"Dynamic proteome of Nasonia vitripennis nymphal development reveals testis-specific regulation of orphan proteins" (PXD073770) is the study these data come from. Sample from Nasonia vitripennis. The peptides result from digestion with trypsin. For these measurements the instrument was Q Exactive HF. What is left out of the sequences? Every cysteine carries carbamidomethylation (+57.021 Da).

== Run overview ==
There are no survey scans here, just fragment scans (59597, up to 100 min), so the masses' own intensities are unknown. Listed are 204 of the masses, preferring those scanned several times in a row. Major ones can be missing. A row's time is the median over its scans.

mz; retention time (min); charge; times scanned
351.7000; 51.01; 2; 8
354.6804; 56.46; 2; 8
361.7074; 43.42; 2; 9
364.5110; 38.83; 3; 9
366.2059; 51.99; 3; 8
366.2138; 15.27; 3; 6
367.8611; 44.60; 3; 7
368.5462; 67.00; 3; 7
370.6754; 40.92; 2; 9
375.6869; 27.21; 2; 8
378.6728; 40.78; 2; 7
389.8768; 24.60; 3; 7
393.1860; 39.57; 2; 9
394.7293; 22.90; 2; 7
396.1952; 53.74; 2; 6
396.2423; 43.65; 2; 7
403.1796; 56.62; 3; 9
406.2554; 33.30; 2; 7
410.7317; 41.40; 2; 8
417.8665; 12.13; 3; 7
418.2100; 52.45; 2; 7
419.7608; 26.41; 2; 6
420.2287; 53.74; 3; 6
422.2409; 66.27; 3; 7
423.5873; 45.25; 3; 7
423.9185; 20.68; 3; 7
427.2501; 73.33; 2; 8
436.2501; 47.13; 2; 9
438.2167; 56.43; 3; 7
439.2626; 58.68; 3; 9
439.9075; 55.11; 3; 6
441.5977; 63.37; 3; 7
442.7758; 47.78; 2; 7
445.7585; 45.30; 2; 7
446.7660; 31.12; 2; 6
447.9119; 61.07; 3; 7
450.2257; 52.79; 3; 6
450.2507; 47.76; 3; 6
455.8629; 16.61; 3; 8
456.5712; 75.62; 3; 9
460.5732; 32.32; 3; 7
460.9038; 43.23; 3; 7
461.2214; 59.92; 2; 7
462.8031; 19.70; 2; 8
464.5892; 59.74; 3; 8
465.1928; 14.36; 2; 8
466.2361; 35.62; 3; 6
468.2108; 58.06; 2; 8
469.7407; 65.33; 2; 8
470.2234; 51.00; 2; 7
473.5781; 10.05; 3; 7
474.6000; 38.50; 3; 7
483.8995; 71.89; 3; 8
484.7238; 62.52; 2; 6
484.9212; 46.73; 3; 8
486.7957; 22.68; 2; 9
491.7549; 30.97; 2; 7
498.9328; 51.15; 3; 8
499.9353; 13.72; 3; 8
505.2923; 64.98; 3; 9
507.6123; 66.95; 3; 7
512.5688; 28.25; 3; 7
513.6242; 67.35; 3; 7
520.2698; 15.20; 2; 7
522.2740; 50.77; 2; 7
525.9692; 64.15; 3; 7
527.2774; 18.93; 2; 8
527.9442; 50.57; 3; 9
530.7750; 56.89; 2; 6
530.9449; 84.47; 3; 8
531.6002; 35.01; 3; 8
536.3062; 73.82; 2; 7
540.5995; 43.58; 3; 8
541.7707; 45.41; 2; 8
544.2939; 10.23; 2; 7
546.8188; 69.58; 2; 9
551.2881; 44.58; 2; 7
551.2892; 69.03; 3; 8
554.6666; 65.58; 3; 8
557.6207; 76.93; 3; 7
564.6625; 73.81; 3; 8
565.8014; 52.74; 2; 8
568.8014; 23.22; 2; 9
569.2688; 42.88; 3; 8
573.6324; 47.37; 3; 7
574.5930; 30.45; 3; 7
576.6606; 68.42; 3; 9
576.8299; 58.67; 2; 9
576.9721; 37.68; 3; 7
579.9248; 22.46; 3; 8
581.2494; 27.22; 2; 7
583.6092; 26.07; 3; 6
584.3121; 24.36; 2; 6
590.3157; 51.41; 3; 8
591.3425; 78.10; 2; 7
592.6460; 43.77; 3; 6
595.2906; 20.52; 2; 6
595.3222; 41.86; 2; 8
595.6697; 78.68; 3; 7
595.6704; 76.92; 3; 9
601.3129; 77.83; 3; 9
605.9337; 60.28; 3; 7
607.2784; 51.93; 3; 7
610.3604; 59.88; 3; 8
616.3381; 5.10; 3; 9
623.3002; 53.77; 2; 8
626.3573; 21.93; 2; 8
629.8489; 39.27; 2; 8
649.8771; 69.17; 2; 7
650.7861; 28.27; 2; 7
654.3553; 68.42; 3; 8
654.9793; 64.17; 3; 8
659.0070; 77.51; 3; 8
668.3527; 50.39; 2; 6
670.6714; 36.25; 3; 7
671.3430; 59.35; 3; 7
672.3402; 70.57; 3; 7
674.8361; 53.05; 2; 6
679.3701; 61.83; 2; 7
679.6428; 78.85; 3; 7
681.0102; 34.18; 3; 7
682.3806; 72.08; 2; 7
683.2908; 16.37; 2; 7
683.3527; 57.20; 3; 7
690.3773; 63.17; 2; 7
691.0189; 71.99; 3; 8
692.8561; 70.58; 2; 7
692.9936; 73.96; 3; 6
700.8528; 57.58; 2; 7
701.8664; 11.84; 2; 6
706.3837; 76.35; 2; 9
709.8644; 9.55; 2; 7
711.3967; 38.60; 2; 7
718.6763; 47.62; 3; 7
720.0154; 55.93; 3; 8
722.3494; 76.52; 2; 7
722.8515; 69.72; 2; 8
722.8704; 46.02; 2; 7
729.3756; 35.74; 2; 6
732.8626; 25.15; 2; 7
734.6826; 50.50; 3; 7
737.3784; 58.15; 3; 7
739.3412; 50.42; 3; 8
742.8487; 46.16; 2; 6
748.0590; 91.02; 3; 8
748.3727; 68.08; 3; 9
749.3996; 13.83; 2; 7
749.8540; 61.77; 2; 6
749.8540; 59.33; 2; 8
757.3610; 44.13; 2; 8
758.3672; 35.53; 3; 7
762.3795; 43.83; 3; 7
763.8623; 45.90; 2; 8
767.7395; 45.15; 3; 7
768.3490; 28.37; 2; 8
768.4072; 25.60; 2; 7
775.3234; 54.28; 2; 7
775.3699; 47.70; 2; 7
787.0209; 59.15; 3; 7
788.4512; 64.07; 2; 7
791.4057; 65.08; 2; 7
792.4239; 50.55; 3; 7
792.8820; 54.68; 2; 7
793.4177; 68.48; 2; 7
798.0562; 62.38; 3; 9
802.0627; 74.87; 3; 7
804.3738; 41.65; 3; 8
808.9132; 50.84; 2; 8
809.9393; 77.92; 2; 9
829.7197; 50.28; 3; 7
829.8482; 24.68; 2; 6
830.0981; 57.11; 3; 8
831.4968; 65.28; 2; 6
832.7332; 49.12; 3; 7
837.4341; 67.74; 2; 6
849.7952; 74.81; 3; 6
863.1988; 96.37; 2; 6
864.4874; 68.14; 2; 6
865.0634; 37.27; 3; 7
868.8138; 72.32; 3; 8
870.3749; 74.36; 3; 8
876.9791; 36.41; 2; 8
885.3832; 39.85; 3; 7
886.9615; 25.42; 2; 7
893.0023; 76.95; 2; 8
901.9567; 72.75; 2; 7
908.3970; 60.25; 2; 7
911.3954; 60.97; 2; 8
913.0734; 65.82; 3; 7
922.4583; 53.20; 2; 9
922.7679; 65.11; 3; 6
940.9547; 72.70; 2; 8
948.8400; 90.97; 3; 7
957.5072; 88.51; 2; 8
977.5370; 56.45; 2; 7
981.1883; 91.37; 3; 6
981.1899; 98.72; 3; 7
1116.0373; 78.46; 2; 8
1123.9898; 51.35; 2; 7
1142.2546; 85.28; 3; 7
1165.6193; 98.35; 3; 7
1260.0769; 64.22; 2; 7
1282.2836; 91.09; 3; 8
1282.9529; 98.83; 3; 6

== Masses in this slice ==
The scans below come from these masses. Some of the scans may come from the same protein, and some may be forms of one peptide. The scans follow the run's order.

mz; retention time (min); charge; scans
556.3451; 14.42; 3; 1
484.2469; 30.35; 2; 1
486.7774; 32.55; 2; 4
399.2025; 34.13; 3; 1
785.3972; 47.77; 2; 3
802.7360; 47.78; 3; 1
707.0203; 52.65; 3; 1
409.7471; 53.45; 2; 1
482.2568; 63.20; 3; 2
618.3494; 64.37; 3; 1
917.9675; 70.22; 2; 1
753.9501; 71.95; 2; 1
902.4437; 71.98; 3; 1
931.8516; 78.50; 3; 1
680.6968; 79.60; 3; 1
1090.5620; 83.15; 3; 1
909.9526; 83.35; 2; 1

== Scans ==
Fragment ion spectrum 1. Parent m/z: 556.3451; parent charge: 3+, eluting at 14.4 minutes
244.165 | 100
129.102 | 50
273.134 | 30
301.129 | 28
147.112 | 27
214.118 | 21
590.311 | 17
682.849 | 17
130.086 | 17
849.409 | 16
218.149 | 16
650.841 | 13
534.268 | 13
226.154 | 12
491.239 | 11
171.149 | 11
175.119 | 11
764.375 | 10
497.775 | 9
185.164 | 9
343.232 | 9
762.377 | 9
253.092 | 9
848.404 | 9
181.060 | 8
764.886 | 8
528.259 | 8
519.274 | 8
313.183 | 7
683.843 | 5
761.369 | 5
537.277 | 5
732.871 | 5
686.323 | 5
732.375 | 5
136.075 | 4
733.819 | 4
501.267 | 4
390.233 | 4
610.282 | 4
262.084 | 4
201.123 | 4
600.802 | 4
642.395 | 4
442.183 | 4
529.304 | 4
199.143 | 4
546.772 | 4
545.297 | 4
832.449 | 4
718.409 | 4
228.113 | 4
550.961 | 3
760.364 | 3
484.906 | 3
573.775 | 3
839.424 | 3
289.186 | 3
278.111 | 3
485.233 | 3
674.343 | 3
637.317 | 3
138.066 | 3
Peak identities: no assignments
Top hit: no confident match
Part of the spectrum fits: HYGGLTGM[+15.9949]NKAETAAK (3+, m/z 555.61): 147.112 = y1+, 218.149 = y2+, 289.186 = y3+, 301.129 = b2+, 390.233 = y4+, 519.274 = y5+, 528.259 = b5+, 590.311 = y6+, 686.323 = b7+, 718.409 = y7+, 832.449 = y8+

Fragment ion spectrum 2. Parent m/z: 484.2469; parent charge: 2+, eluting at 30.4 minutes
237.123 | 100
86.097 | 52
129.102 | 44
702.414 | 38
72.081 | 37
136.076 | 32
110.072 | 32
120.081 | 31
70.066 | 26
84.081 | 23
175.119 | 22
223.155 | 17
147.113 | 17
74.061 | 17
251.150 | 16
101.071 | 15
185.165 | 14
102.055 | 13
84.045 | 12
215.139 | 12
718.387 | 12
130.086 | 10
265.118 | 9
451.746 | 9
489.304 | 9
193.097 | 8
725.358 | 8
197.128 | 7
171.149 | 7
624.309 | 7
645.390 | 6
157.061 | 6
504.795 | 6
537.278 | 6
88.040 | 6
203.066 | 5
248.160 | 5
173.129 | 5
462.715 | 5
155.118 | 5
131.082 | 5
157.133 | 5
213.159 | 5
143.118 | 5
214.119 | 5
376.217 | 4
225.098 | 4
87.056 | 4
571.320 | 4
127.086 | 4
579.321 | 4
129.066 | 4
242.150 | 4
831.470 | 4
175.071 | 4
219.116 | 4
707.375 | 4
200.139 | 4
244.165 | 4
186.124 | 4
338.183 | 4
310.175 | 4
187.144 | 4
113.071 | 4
Peak identities: 74.061 = immonium T, 84.045 = immonium E-H2O, 86.097 = immonium L/I, 87.056 = immonium N, 102.055 = a1+, 120.081 = immonium F, 175.119 = y1+, 215.139 = a2+, 537.278 = y4+, 624.309 = y5+, 725.358 = y6+
Top hit: ELTSNTFR
ID confidence: 98%
Source protein: Uncharacterized protein (A0A7M7LM53)
Another precursor seems to contribute: TYGGVLQTK (2+, m/z 483.77): 147.113 = y1+, 248.160 = y2+, 265.118 = b2+, 376.217 = y3+, 489.304 = y4+, 645.390 = y6+, 702.414 = y7+

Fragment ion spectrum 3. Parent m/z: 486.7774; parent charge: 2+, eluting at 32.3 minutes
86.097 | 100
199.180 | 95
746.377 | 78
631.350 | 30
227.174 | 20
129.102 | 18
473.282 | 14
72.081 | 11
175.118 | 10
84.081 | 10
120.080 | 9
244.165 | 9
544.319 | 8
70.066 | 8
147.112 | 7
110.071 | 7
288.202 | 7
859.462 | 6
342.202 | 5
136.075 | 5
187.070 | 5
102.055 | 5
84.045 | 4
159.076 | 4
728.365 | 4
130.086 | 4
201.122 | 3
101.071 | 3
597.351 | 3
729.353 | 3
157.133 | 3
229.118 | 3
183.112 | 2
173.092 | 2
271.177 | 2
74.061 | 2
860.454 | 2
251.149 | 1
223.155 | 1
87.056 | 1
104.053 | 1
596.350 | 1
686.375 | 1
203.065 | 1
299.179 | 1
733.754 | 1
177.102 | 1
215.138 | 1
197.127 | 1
Peak identities: 84.045 = immonium Q-NH3, 86.097 = immonium L/I, 101.071 = immonium Q, 159.076 = SA internal, 175.118 = y1+, 199.180 = a2+, 201.122 = ID-CO internal, 203.065 = DS internal, 227.174 = b2+, 229.118 = ID internal, 271.177 = y2-NH3+, 288.202 = y2+, 342.202 = b3+, 473.282 = y4+, 544.319 = y5+, 631.350 = y6+, 728.365 = y7-H2O+, 729.353 = y7-NH3+, 746.377 = y7+, 859.462 = y8+
Top hit: LIDSAGQIR
ID confidence: 99%
Source protein: non-specific serine/threonine protein kinase (A0A7M7H8M9)

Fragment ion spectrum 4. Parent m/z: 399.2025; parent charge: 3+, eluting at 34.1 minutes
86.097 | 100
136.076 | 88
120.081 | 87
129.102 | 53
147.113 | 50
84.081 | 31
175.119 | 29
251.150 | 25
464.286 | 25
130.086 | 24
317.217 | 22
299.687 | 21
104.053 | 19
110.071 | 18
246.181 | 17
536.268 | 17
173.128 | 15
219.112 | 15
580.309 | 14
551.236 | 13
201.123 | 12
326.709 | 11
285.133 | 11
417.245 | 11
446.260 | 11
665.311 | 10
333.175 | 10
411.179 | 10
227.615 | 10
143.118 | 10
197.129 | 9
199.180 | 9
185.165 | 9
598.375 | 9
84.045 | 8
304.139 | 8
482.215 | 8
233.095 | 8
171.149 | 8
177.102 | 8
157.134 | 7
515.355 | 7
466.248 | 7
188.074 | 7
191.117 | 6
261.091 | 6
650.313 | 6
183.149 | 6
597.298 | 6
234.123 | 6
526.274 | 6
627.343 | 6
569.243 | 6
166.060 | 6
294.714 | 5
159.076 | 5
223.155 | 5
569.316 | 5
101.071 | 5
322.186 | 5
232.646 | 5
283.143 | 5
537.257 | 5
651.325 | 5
Peak identities: 84.081 = immonium K-NH3, 86.097 = immonium L/I, 110.071 = immonium H, 120.081 = immonium F, 129.102 = y1-H2O+, 130.086 = y1-NH3+, 136.076 = immonium Y, 147.113 = y1+, 159.076 = AS internal, 191.117 = FA-CO internal, 219.112 = FA internal, 223.155 = a2+, 232.646 = y4++, 246.181 = y2+, 251.150 = b2+, 285.133 = b5++, 317.217 = y3+, 411.179 = b3+, 464.286 = y4+, 482.215 = b4+, 551.236 = b5-H2O+, 569.243 = b5+, 627.343 = y5+
Top hit: LHCASYFAVK
ID confidence: 99%
Source protein: glutathione transferase (100118227, A0A7M6UDL9)

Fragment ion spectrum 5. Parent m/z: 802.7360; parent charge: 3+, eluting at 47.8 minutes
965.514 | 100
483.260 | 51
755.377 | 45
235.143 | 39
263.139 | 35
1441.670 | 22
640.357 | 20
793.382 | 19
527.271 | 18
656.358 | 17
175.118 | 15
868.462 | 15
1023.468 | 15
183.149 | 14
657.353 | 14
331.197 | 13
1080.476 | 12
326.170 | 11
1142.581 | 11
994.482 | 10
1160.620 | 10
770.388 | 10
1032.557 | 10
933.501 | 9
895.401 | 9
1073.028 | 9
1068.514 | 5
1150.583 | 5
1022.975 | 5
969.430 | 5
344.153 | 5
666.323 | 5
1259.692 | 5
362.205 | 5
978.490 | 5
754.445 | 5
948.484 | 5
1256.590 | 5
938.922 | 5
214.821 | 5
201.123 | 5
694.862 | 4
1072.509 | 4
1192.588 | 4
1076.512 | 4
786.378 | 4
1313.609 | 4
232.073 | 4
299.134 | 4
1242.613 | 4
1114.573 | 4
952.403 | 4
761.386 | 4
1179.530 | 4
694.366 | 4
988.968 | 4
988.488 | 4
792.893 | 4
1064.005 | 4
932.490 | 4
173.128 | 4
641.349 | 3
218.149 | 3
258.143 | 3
Peak identities: no assignments
Top hit: no confident match

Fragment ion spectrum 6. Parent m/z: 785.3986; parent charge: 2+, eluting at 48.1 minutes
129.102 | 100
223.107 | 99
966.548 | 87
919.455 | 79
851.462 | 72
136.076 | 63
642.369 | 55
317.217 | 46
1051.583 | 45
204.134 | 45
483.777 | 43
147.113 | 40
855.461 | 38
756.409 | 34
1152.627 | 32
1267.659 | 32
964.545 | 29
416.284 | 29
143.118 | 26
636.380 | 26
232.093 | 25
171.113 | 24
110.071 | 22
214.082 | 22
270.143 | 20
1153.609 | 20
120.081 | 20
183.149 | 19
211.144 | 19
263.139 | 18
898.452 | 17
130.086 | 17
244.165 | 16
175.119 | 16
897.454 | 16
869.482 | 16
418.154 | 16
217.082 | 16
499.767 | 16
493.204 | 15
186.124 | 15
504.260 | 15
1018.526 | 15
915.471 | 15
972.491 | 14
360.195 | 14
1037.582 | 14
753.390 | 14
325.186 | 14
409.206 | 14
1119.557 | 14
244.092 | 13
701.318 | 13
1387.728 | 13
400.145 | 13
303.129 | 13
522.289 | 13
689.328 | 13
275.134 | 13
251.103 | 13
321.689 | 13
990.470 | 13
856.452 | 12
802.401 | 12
Peak identities: 129.102 = y1-H2O+, 130.086 = y1-NH3+, 136.076 = immonium Y, 147.113 = y1+, 186.124 = y2-H2O+, 204.134 = y2+, 214.082 = b3-H2O+, 232.093 = b3+, 244.092 = GAD internal, 275.134 = a4+, 303.129 = b4+, 317.217 = y3+, 400.145 = b5-H2O+, 416.284 = y4+, 418.154 = b5+, 636.380 = y6+, 701.318 = b8-H2O+, 851.462 = y8+, 964.545 = y9+, 1051.583 = y10+, 1152.627 = y11+, 1267.659 = y12+
Top hit: SSGADTSISQGYVLGK
ID confidence: 90%
Source protein: DnaJ homolog subfamily C member 21 (A0A7M7M2A6)

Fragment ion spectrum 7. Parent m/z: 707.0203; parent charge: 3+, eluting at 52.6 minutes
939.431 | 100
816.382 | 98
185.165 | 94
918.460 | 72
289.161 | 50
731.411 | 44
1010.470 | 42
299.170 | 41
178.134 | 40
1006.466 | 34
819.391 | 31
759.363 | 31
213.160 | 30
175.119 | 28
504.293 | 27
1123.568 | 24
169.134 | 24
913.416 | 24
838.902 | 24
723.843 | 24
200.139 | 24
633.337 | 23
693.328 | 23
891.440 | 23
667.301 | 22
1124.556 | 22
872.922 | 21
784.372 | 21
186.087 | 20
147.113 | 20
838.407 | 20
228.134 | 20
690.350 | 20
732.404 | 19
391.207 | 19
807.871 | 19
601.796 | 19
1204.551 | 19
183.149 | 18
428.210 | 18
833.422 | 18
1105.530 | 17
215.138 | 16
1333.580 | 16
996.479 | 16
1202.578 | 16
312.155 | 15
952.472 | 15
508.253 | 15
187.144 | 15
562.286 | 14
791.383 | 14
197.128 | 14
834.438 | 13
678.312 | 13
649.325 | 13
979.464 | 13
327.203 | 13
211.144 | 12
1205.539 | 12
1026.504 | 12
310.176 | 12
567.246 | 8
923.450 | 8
Peak identities: 147.113 = y1+, 200.139 = a2+, 228.134 = b2+, 312.155 = b6++, 562.286 = y10++, 784.372 = y7+, 833.422 = b8+, 913.416 = y8+, 979.464 = b9-NH3+, 996.479 = b9+, 1026.504 = y9+, 1123.568 = y10+
Top hit: QVGHNSPLYPLESATSYQK
ID confidence: 90%
Source protein: Uncharacterized protein (A0A7M7LM53)

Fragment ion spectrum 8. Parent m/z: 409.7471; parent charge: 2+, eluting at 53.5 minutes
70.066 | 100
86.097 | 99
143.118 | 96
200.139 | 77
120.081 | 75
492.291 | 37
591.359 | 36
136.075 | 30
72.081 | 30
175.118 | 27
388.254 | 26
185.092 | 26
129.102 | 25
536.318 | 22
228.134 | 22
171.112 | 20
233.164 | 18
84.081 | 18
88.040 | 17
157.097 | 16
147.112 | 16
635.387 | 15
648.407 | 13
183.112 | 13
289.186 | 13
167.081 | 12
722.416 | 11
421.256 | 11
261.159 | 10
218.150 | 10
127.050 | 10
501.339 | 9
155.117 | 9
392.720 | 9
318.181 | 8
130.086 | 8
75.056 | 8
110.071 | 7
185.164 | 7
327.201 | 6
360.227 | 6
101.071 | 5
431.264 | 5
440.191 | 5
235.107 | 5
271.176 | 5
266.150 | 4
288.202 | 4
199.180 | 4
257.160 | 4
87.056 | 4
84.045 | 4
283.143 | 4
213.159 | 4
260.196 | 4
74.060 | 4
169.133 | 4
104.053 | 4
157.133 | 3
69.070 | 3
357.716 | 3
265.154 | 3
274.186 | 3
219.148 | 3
Peak identities: 72.081 = immonium V, 86.097 = immonium L/I, 87.056 = a1+, 120.081 = immonium F, 175.118 = y1+, 200.139 = a2+, 228.134 = b2+, 257.160 = y2-NH3+, 274.186 = y2+, 327.201 = b3+, 421.256 = y3+, 492.291 = y4+, 591.359 = y5+
Top hit: NLVAFVR
ID confidence: 99%
Source protein: DnaJ homolog subfamily C member 21 (A0A7M7M2A6)
Another precursor seems to contribute: GIFIVAAK (2+, m/z 409.76): 147.112 = y1+, 171.112 = b2+, 218.150 = y2+, 289.186 = y3+, 318.181 = b3+, 388.254 = y4+, 431.264 = b4+, 501.339 = y5+, 648.407 = y6+

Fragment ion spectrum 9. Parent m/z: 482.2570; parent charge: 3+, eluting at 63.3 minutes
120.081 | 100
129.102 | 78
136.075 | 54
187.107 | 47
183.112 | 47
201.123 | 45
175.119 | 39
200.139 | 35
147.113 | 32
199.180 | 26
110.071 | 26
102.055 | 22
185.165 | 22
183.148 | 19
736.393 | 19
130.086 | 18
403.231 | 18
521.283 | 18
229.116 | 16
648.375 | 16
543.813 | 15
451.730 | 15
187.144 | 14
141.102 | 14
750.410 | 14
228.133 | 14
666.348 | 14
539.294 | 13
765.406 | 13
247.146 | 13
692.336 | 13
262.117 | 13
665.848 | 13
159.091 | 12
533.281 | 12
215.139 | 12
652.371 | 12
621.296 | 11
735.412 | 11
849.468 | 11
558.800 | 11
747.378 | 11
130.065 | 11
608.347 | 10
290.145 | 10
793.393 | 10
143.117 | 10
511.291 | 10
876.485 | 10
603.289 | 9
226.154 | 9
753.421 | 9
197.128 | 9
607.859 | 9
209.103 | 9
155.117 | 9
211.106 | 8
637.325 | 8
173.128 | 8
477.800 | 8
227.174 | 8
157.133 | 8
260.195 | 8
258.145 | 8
Peak identities: 102.055 = a1+, 159.091 = immonium W, 175.119 = y1+, 290.145 = y2+, 403.231 = y3+, 521.283 = b5-H2O+, 539.294 = b5+, 603.289 = y4-H2O+, 621.296 = y4+, 652.371 = b6+, 692.336 = y5+, 735.412 = b7-H2O+, 736.393 = b7-NH3+, 753.421 = b7+, 793.393 = y6+
Top hit: EGRPVLTAW[+31.9898]LDR
ID confidence: 90%
Source protein: glutathione transferase (100118227, A0A7M6UDL9)

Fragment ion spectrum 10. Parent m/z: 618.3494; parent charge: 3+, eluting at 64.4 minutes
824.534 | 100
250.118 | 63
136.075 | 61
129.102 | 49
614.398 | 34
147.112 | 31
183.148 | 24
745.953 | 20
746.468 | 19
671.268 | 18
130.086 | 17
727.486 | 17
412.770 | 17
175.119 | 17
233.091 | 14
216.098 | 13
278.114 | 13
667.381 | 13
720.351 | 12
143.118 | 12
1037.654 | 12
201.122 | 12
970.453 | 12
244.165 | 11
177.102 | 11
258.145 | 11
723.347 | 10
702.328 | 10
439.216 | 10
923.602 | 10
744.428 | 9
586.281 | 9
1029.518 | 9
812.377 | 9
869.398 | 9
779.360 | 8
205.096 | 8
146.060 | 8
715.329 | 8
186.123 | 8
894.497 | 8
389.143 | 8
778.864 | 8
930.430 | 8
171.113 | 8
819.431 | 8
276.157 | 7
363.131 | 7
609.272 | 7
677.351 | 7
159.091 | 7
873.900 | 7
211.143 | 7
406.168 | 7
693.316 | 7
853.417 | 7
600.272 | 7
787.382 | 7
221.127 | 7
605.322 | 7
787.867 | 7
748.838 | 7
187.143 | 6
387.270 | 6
Peak identities: 175.119 = y1+, 216.098 = b2+, 363.131 = b3+, 387.270 = y3+, 412.770 = y7++, 614.398 = y5+, 671.268 = b6-NH3+, 677.351 = b12++, 727.486 = y6+, 745.953 = y13++, 824.534 = y7+, 923.602 = y8+, 930.430 = b8+, 1029.518 = b9+, 1037.654 = y9+
Top hit: NTM[+15.9949]PIDKNVPINLVLR
ID confidence: 99%
Source protein: non-specific serine/threonine protein kinase (A0A7M7H8M9)

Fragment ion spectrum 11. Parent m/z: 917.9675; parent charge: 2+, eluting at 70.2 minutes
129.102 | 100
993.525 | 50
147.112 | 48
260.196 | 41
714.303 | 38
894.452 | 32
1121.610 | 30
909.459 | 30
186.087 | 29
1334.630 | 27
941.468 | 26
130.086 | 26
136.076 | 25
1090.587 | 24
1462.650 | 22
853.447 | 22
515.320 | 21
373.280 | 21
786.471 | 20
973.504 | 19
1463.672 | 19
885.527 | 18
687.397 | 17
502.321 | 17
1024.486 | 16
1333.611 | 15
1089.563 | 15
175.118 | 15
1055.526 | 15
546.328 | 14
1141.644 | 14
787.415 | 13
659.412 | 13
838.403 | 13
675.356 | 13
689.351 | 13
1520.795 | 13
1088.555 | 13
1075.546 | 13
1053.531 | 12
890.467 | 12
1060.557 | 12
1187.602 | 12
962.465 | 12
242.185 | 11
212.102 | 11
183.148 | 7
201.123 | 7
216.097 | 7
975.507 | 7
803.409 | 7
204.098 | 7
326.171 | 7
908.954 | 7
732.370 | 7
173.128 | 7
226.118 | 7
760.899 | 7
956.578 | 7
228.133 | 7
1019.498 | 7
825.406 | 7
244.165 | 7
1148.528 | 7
Peak identities: 129.102 = y1-H2O+, 130.086 = y1-NH3+, 147.112 = y1+, 228.133 = b2+, 242.185 = y2-H2O+, 260.196 = y2+, 373.280 = y3+, 502.321 = y4+, 908.954 = parent-H2O++, 909.459 = parent-NH3++, 1333.611 = b11+, 1462.650 = b12+
Top hit: INLEKWN[+0.9840]TSMDELLK
ID confidence: 60%
Close rivals: something else (prob. 40%)
Source protein: non-specific serine/threonine protein kinase (A0A7M7H8M9), if the peptide is right

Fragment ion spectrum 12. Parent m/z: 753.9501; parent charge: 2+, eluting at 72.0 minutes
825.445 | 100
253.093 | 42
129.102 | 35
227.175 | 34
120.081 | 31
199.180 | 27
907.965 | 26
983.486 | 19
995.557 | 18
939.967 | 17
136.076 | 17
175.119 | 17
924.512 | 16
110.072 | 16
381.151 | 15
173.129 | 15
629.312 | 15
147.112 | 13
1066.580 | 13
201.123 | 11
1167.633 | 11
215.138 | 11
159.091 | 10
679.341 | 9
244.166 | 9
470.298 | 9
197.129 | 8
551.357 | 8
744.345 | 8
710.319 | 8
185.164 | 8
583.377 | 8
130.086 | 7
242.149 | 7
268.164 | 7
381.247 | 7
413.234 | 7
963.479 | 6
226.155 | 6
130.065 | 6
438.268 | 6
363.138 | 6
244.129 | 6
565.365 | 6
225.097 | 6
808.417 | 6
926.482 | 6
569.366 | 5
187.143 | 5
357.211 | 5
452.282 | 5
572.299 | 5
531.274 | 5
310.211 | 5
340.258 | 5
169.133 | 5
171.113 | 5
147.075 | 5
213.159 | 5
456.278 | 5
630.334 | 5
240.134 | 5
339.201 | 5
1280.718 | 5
Peak identities: 129.102 = y1-H2O+, 130.086 = y1-NH3+, 147.112 = y1+, 199.180 = a2+, 227.175 = b2+, 242.149 = AAV internal, 244.129 = TAA internal, 268.164 = AVP internal, 339.201 = AAVP internal, 340.258 = b3+, 357.211 = LTAA internal, 565.365 = b6-H2O+, 572.299 = y5+, 583.377 = b6+, 808.417 = y8-NH3+, 825.445 = y8+, 924.512 = y9+, 995.557 = y10+, 1066.580 = y11+, 1167.633 = y12+, 1280.718 = y13+
Top hit: LLLTAAVPVGPDNVK
ID confidence: 99%
Source protein: Uncharacterized protein (A0A7M7LM53)

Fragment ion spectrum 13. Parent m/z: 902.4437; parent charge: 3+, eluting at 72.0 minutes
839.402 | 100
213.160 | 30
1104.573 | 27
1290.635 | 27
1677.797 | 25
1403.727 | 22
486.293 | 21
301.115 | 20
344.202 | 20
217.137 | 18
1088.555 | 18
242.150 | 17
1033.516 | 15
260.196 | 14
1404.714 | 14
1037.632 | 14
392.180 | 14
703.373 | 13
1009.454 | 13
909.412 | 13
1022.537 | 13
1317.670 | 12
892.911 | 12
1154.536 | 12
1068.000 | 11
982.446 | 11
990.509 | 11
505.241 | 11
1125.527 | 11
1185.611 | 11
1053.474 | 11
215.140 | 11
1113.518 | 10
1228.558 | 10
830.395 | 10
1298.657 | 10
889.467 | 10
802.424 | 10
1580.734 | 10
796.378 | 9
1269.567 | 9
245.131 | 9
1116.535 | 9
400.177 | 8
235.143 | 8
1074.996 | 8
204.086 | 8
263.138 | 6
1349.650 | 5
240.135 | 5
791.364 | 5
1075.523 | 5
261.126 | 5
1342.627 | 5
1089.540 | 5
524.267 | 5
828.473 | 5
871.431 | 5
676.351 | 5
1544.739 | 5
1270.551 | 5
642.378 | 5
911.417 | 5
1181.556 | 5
Peak identities: 213.160 = b2+, 344.202 = b3+, 524.267 = PPTLD internal, 796.378 = y6+, 830.395 = y15-H2O++, 839.402 = y15++, 911.417 = y7+, 982.446 = y8+, 1009.454 = y18-NH3++, 1053.474 = y9+, 1116.535 = y20-NH3++, 1154.536 = y10+, 1181.556 = y21++, 1269.567 = y11+, 1580.734 = y14+, 1677.797 = y15+
Top hit: VLMLTLQNDPPTLDTAADDKDQYK
ID confidence: 90%
Source protein: non-specific serine/threonine protein kinase (A0A7M7H8M9)

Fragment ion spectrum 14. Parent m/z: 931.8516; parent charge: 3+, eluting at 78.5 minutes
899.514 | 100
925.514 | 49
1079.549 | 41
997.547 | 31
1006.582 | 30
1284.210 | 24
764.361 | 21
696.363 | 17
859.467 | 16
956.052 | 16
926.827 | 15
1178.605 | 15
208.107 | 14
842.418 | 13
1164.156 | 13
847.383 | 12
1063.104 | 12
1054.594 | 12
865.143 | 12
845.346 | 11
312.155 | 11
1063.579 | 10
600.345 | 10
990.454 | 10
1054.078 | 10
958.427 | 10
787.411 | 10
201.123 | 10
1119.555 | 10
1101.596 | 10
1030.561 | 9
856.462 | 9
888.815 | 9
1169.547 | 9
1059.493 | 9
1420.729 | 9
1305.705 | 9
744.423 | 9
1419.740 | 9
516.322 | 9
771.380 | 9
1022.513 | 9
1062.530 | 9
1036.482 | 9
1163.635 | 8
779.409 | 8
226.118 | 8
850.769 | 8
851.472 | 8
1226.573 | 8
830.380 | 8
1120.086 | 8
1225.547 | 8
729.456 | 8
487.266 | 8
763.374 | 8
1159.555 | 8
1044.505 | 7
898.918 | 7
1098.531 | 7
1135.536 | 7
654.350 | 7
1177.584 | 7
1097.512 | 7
Peak identities: 201.123 = b2+, 865.143 = y23+++, 997.547 = y18++, 1054.078 = y19++, 1101.596 = y10+, 1305.705 = y12+, 1419.740 = y13+
Top hit: ISPFNKLPVIQHNGFNLTESVAIVR
ID confidence: 60%
Close rivals: QPPGSSNLTLPPILAPAVAPCRPPVSR with an M+1 precursor (prob. 15%); something else (prob. 25%)
More than one sequence is compatible with the scan.
Source protein: glutathione transferase (100118227, A0A7M6UDL9), if the peptide is right

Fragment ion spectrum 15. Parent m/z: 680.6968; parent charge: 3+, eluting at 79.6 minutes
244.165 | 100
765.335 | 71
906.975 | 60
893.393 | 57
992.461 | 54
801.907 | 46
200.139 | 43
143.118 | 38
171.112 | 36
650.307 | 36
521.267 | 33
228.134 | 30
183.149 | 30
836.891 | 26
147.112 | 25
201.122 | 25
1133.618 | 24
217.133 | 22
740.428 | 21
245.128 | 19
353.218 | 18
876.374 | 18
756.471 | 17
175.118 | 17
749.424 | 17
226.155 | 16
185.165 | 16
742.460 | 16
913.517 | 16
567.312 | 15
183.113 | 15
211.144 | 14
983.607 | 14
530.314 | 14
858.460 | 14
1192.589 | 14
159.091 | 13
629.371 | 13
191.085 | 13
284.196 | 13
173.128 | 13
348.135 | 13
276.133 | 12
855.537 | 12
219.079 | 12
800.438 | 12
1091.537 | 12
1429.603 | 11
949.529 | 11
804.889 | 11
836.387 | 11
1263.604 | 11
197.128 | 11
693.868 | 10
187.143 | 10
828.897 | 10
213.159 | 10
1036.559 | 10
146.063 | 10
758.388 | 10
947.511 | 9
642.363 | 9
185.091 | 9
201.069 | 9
Peak identities: 175.118 = y1+, 200.139 = a2+, 228.134 = b2+, 530.314 = y4+, 693.868 = y12++, 758.388 = y13++, 801.907 = y14++, 906.975 = y16++
Top hit: NLPLSEVSVDDILDAQRR
ID confidence: 90%
Source protein: U6 snRNA-associated Sm-like protein LSm1 (100113778, A0A7M7G1I9)

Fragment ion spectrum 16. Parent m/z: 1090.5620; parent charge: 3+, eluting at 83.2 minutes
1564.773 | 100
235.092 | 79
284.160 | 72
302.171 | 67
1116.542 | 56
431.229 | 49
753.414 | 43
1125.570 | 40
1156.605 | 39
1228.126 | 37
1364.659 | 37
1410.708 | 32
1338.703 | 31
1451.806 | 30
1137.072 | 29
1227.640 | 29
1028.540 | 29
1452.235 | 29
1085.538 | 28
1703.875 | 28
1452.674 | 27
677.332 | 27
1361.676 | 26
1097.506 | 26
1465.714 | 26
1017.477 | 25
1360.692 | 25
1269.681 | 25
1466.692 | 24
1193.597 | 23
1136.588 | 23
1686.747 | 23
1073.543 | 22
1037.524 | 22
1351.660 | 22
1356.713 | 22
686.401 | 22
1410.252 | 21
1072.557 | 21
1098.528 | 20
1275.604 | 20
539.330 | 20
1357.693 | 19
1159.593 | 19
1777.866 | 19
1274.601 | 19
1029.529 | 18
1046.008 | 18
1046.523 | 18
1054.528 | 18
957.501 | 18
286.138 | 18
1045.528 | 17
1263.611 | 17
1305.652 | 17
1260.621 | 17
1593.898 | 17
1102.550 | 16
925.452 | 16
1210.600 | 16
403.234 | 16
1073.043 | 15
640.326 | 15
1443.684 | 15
Peak identities: 235.092 = y2+, 284.160 = b3-H2O+, 302.171 = b3+, 431.229 = b4-H2O+, 640.326 = PDDKAL internal, 957.501 = y18-H2O++, 1046.008 = b20++, 1054.528 = b10+, 1102.550 = b21++, 1125.570 = b11+, 1360.692 = b26++, 1361.676 = y26++, 1452.235 = b28-NH3++, 1465.714 = b14+, 1564.773 = b15+, 1703.875 = y16+
Top hit: TVTFPLNSGHAPNEVPDDKALIGFAQISITD with an M+2 precursor
ID confidence: 90%
Source protein: non-specific serine/threonine protein kinase (A0A7M7H8M9)

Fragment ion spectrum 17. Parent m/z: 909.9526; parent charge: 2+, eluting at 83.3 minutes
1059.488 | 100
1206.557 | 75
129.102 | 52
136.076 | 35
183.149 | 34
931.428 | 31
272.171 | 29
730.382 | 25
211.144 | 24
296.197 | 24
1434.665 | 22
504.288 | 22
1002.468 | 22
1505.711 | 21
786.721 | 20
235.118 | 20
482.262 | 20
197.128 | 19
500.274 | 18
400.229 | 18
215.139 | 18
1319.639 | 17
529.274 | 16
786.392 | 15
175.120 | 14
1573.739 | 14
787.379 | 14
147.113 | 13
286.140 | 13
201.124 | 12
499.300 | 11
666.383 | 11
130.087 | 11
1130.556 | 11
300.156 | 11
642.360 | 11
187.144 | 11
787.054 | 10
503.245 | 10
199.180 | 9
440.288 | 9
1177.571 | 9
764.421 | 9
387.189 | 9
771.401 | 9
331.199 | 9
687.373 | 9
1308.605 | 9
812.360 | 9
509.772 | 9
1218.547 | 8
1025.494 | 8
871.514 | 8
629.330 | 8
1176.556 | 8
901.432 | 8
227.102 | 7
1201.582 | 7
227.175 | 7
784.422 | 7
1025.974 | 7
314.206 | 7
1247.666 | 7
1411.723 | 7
Peak identities: 175.120 = y1+, 187.144 = a2+, 197.128 = b2-H2O+, 201.124 = TV internal, 215.139 = b2+, 272.171 = y2+, 286.140 = VAD internal, 296.197 = b3-H2O+, 300.156 = ADL internal, 314.206 = b3+, 387.189 = TVAD internal, 400.229 = y3+, 482.262 = b5-H2O+, 500.274 = b5+, 529.274 = y4+, 642.360 = y5+, 771.401 = y6+, 901.432 = parent-NH3++, 931.428 = y7+, 1002.468 = y8+, 1059.488 = y9+, 1177.571 = b11+, 1206.557 = y10+, 1319.639 = y11+, 1434.665 = y12+, 1505.711 = y13+
Top hit: ITVADLFGACEIEQPR
ID confidence: 99%
Source protein: glutathione transferase (100118227, A0A7M6UDL9)

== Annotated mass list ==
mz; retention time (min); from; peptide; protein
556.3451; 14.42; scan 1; not assigned; -
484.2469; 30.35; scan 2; ELTSNTFR; Uncharacterized protein (A0A7M7LM53)
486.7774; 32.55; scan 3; LIDSAGQIR; non-specific serine/threonine protein kinase (A0A7M7H8M9)
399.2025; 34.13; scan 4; LHCASYFAVK; glutathione transferase (A0A7M6UDL9)
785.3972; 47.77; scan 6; SSGADTSISQGYVLGK; DnaJ homolog subfamily C member 21 (A0A7M7M2A6)
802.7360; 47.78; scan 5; not assigned; -
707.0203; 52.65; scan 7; QVGHNSPLYPLESATSYQK; Uncharacterized protein (A0A7M7LM53)
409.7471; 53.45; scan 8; NLVAFVR; DnaJ homolog subfamily C member 21 (A0A7M7M2A6)
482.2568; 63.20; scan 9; EGRPVLTAW[+31.9898]LDR; glutathione transferase (A0A7M6UDL9)
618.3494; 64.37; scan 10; NTM[+15.9949]PIDKNVPINLVLR; non-specific serine/threonine protein kinase (A0A7M7H8M9)
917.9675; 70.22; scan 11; INLEKWN[+0.9840]TSMDELLK (uncertain); non-specific serine/threonine protein kinase (A0A7M7H8M9), if the peptide is right
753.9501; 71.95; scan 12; LLLTAAVPVGPDNVK; Uncharacterized protein (A0A7M7LM53)
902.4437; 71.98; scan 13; VLMLTLQNDPPTLDTAADDKDQYK; non-specific serine/threonine protein kinase (A0A7M7H8M9)
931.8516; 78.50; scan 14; ISPFNKLPVIQHNGFNLTESVAIVR (uncertain); glutathione transferase (A0A7M6UDL9), if the peptide is right
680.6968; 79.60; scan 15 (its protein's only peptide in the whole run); NLPLSEVSVDDILDAQRR; U6 snRNA-associated Sm-like protein LSm1 (A0A7M7G1I9) (rests on one peptide)
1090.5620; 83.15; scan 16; TVTFPLNSGHAPNEVPDDKALIGFAQISITD with an M+2 precursor; non-specific serine/threonine protein kinase (A0A7M7H8M9)
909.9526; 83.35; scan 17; ITVADLFGACEIEQPR; glutathione transferase (A0A7M6UDL9)

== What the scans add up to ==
- Scans 2, 7 and 12: 3 peptides of Uncharacterized protein (A0A7M7LM53). These scans cover residues 242-256, 603-610 and 712-730 of its 973 residues.
- Scans 3, 10, 13 and 16: 4 peptides of non-specific serine/threonine protein kinase (A0A7M7H8M9). These scans cover residues 489-512, 642-657 and 707-746 of its 746 residues. Scan 11 may belong here too.
- Scans 4, 9 and 17: 3 peptides of glutathione transferase (100118227, A0A7M6UDL9). These scans cover residues 108-117, 164-179 and 187-198 of its 227 residues. Scan 14 may belong here too.
- Scans 6 and 8: 2 peptides of DnaJ homolog subfamily C member 21 (A0A7M7M2A6). These scans cover residues 206-212 and 424-439 of its 665 residues.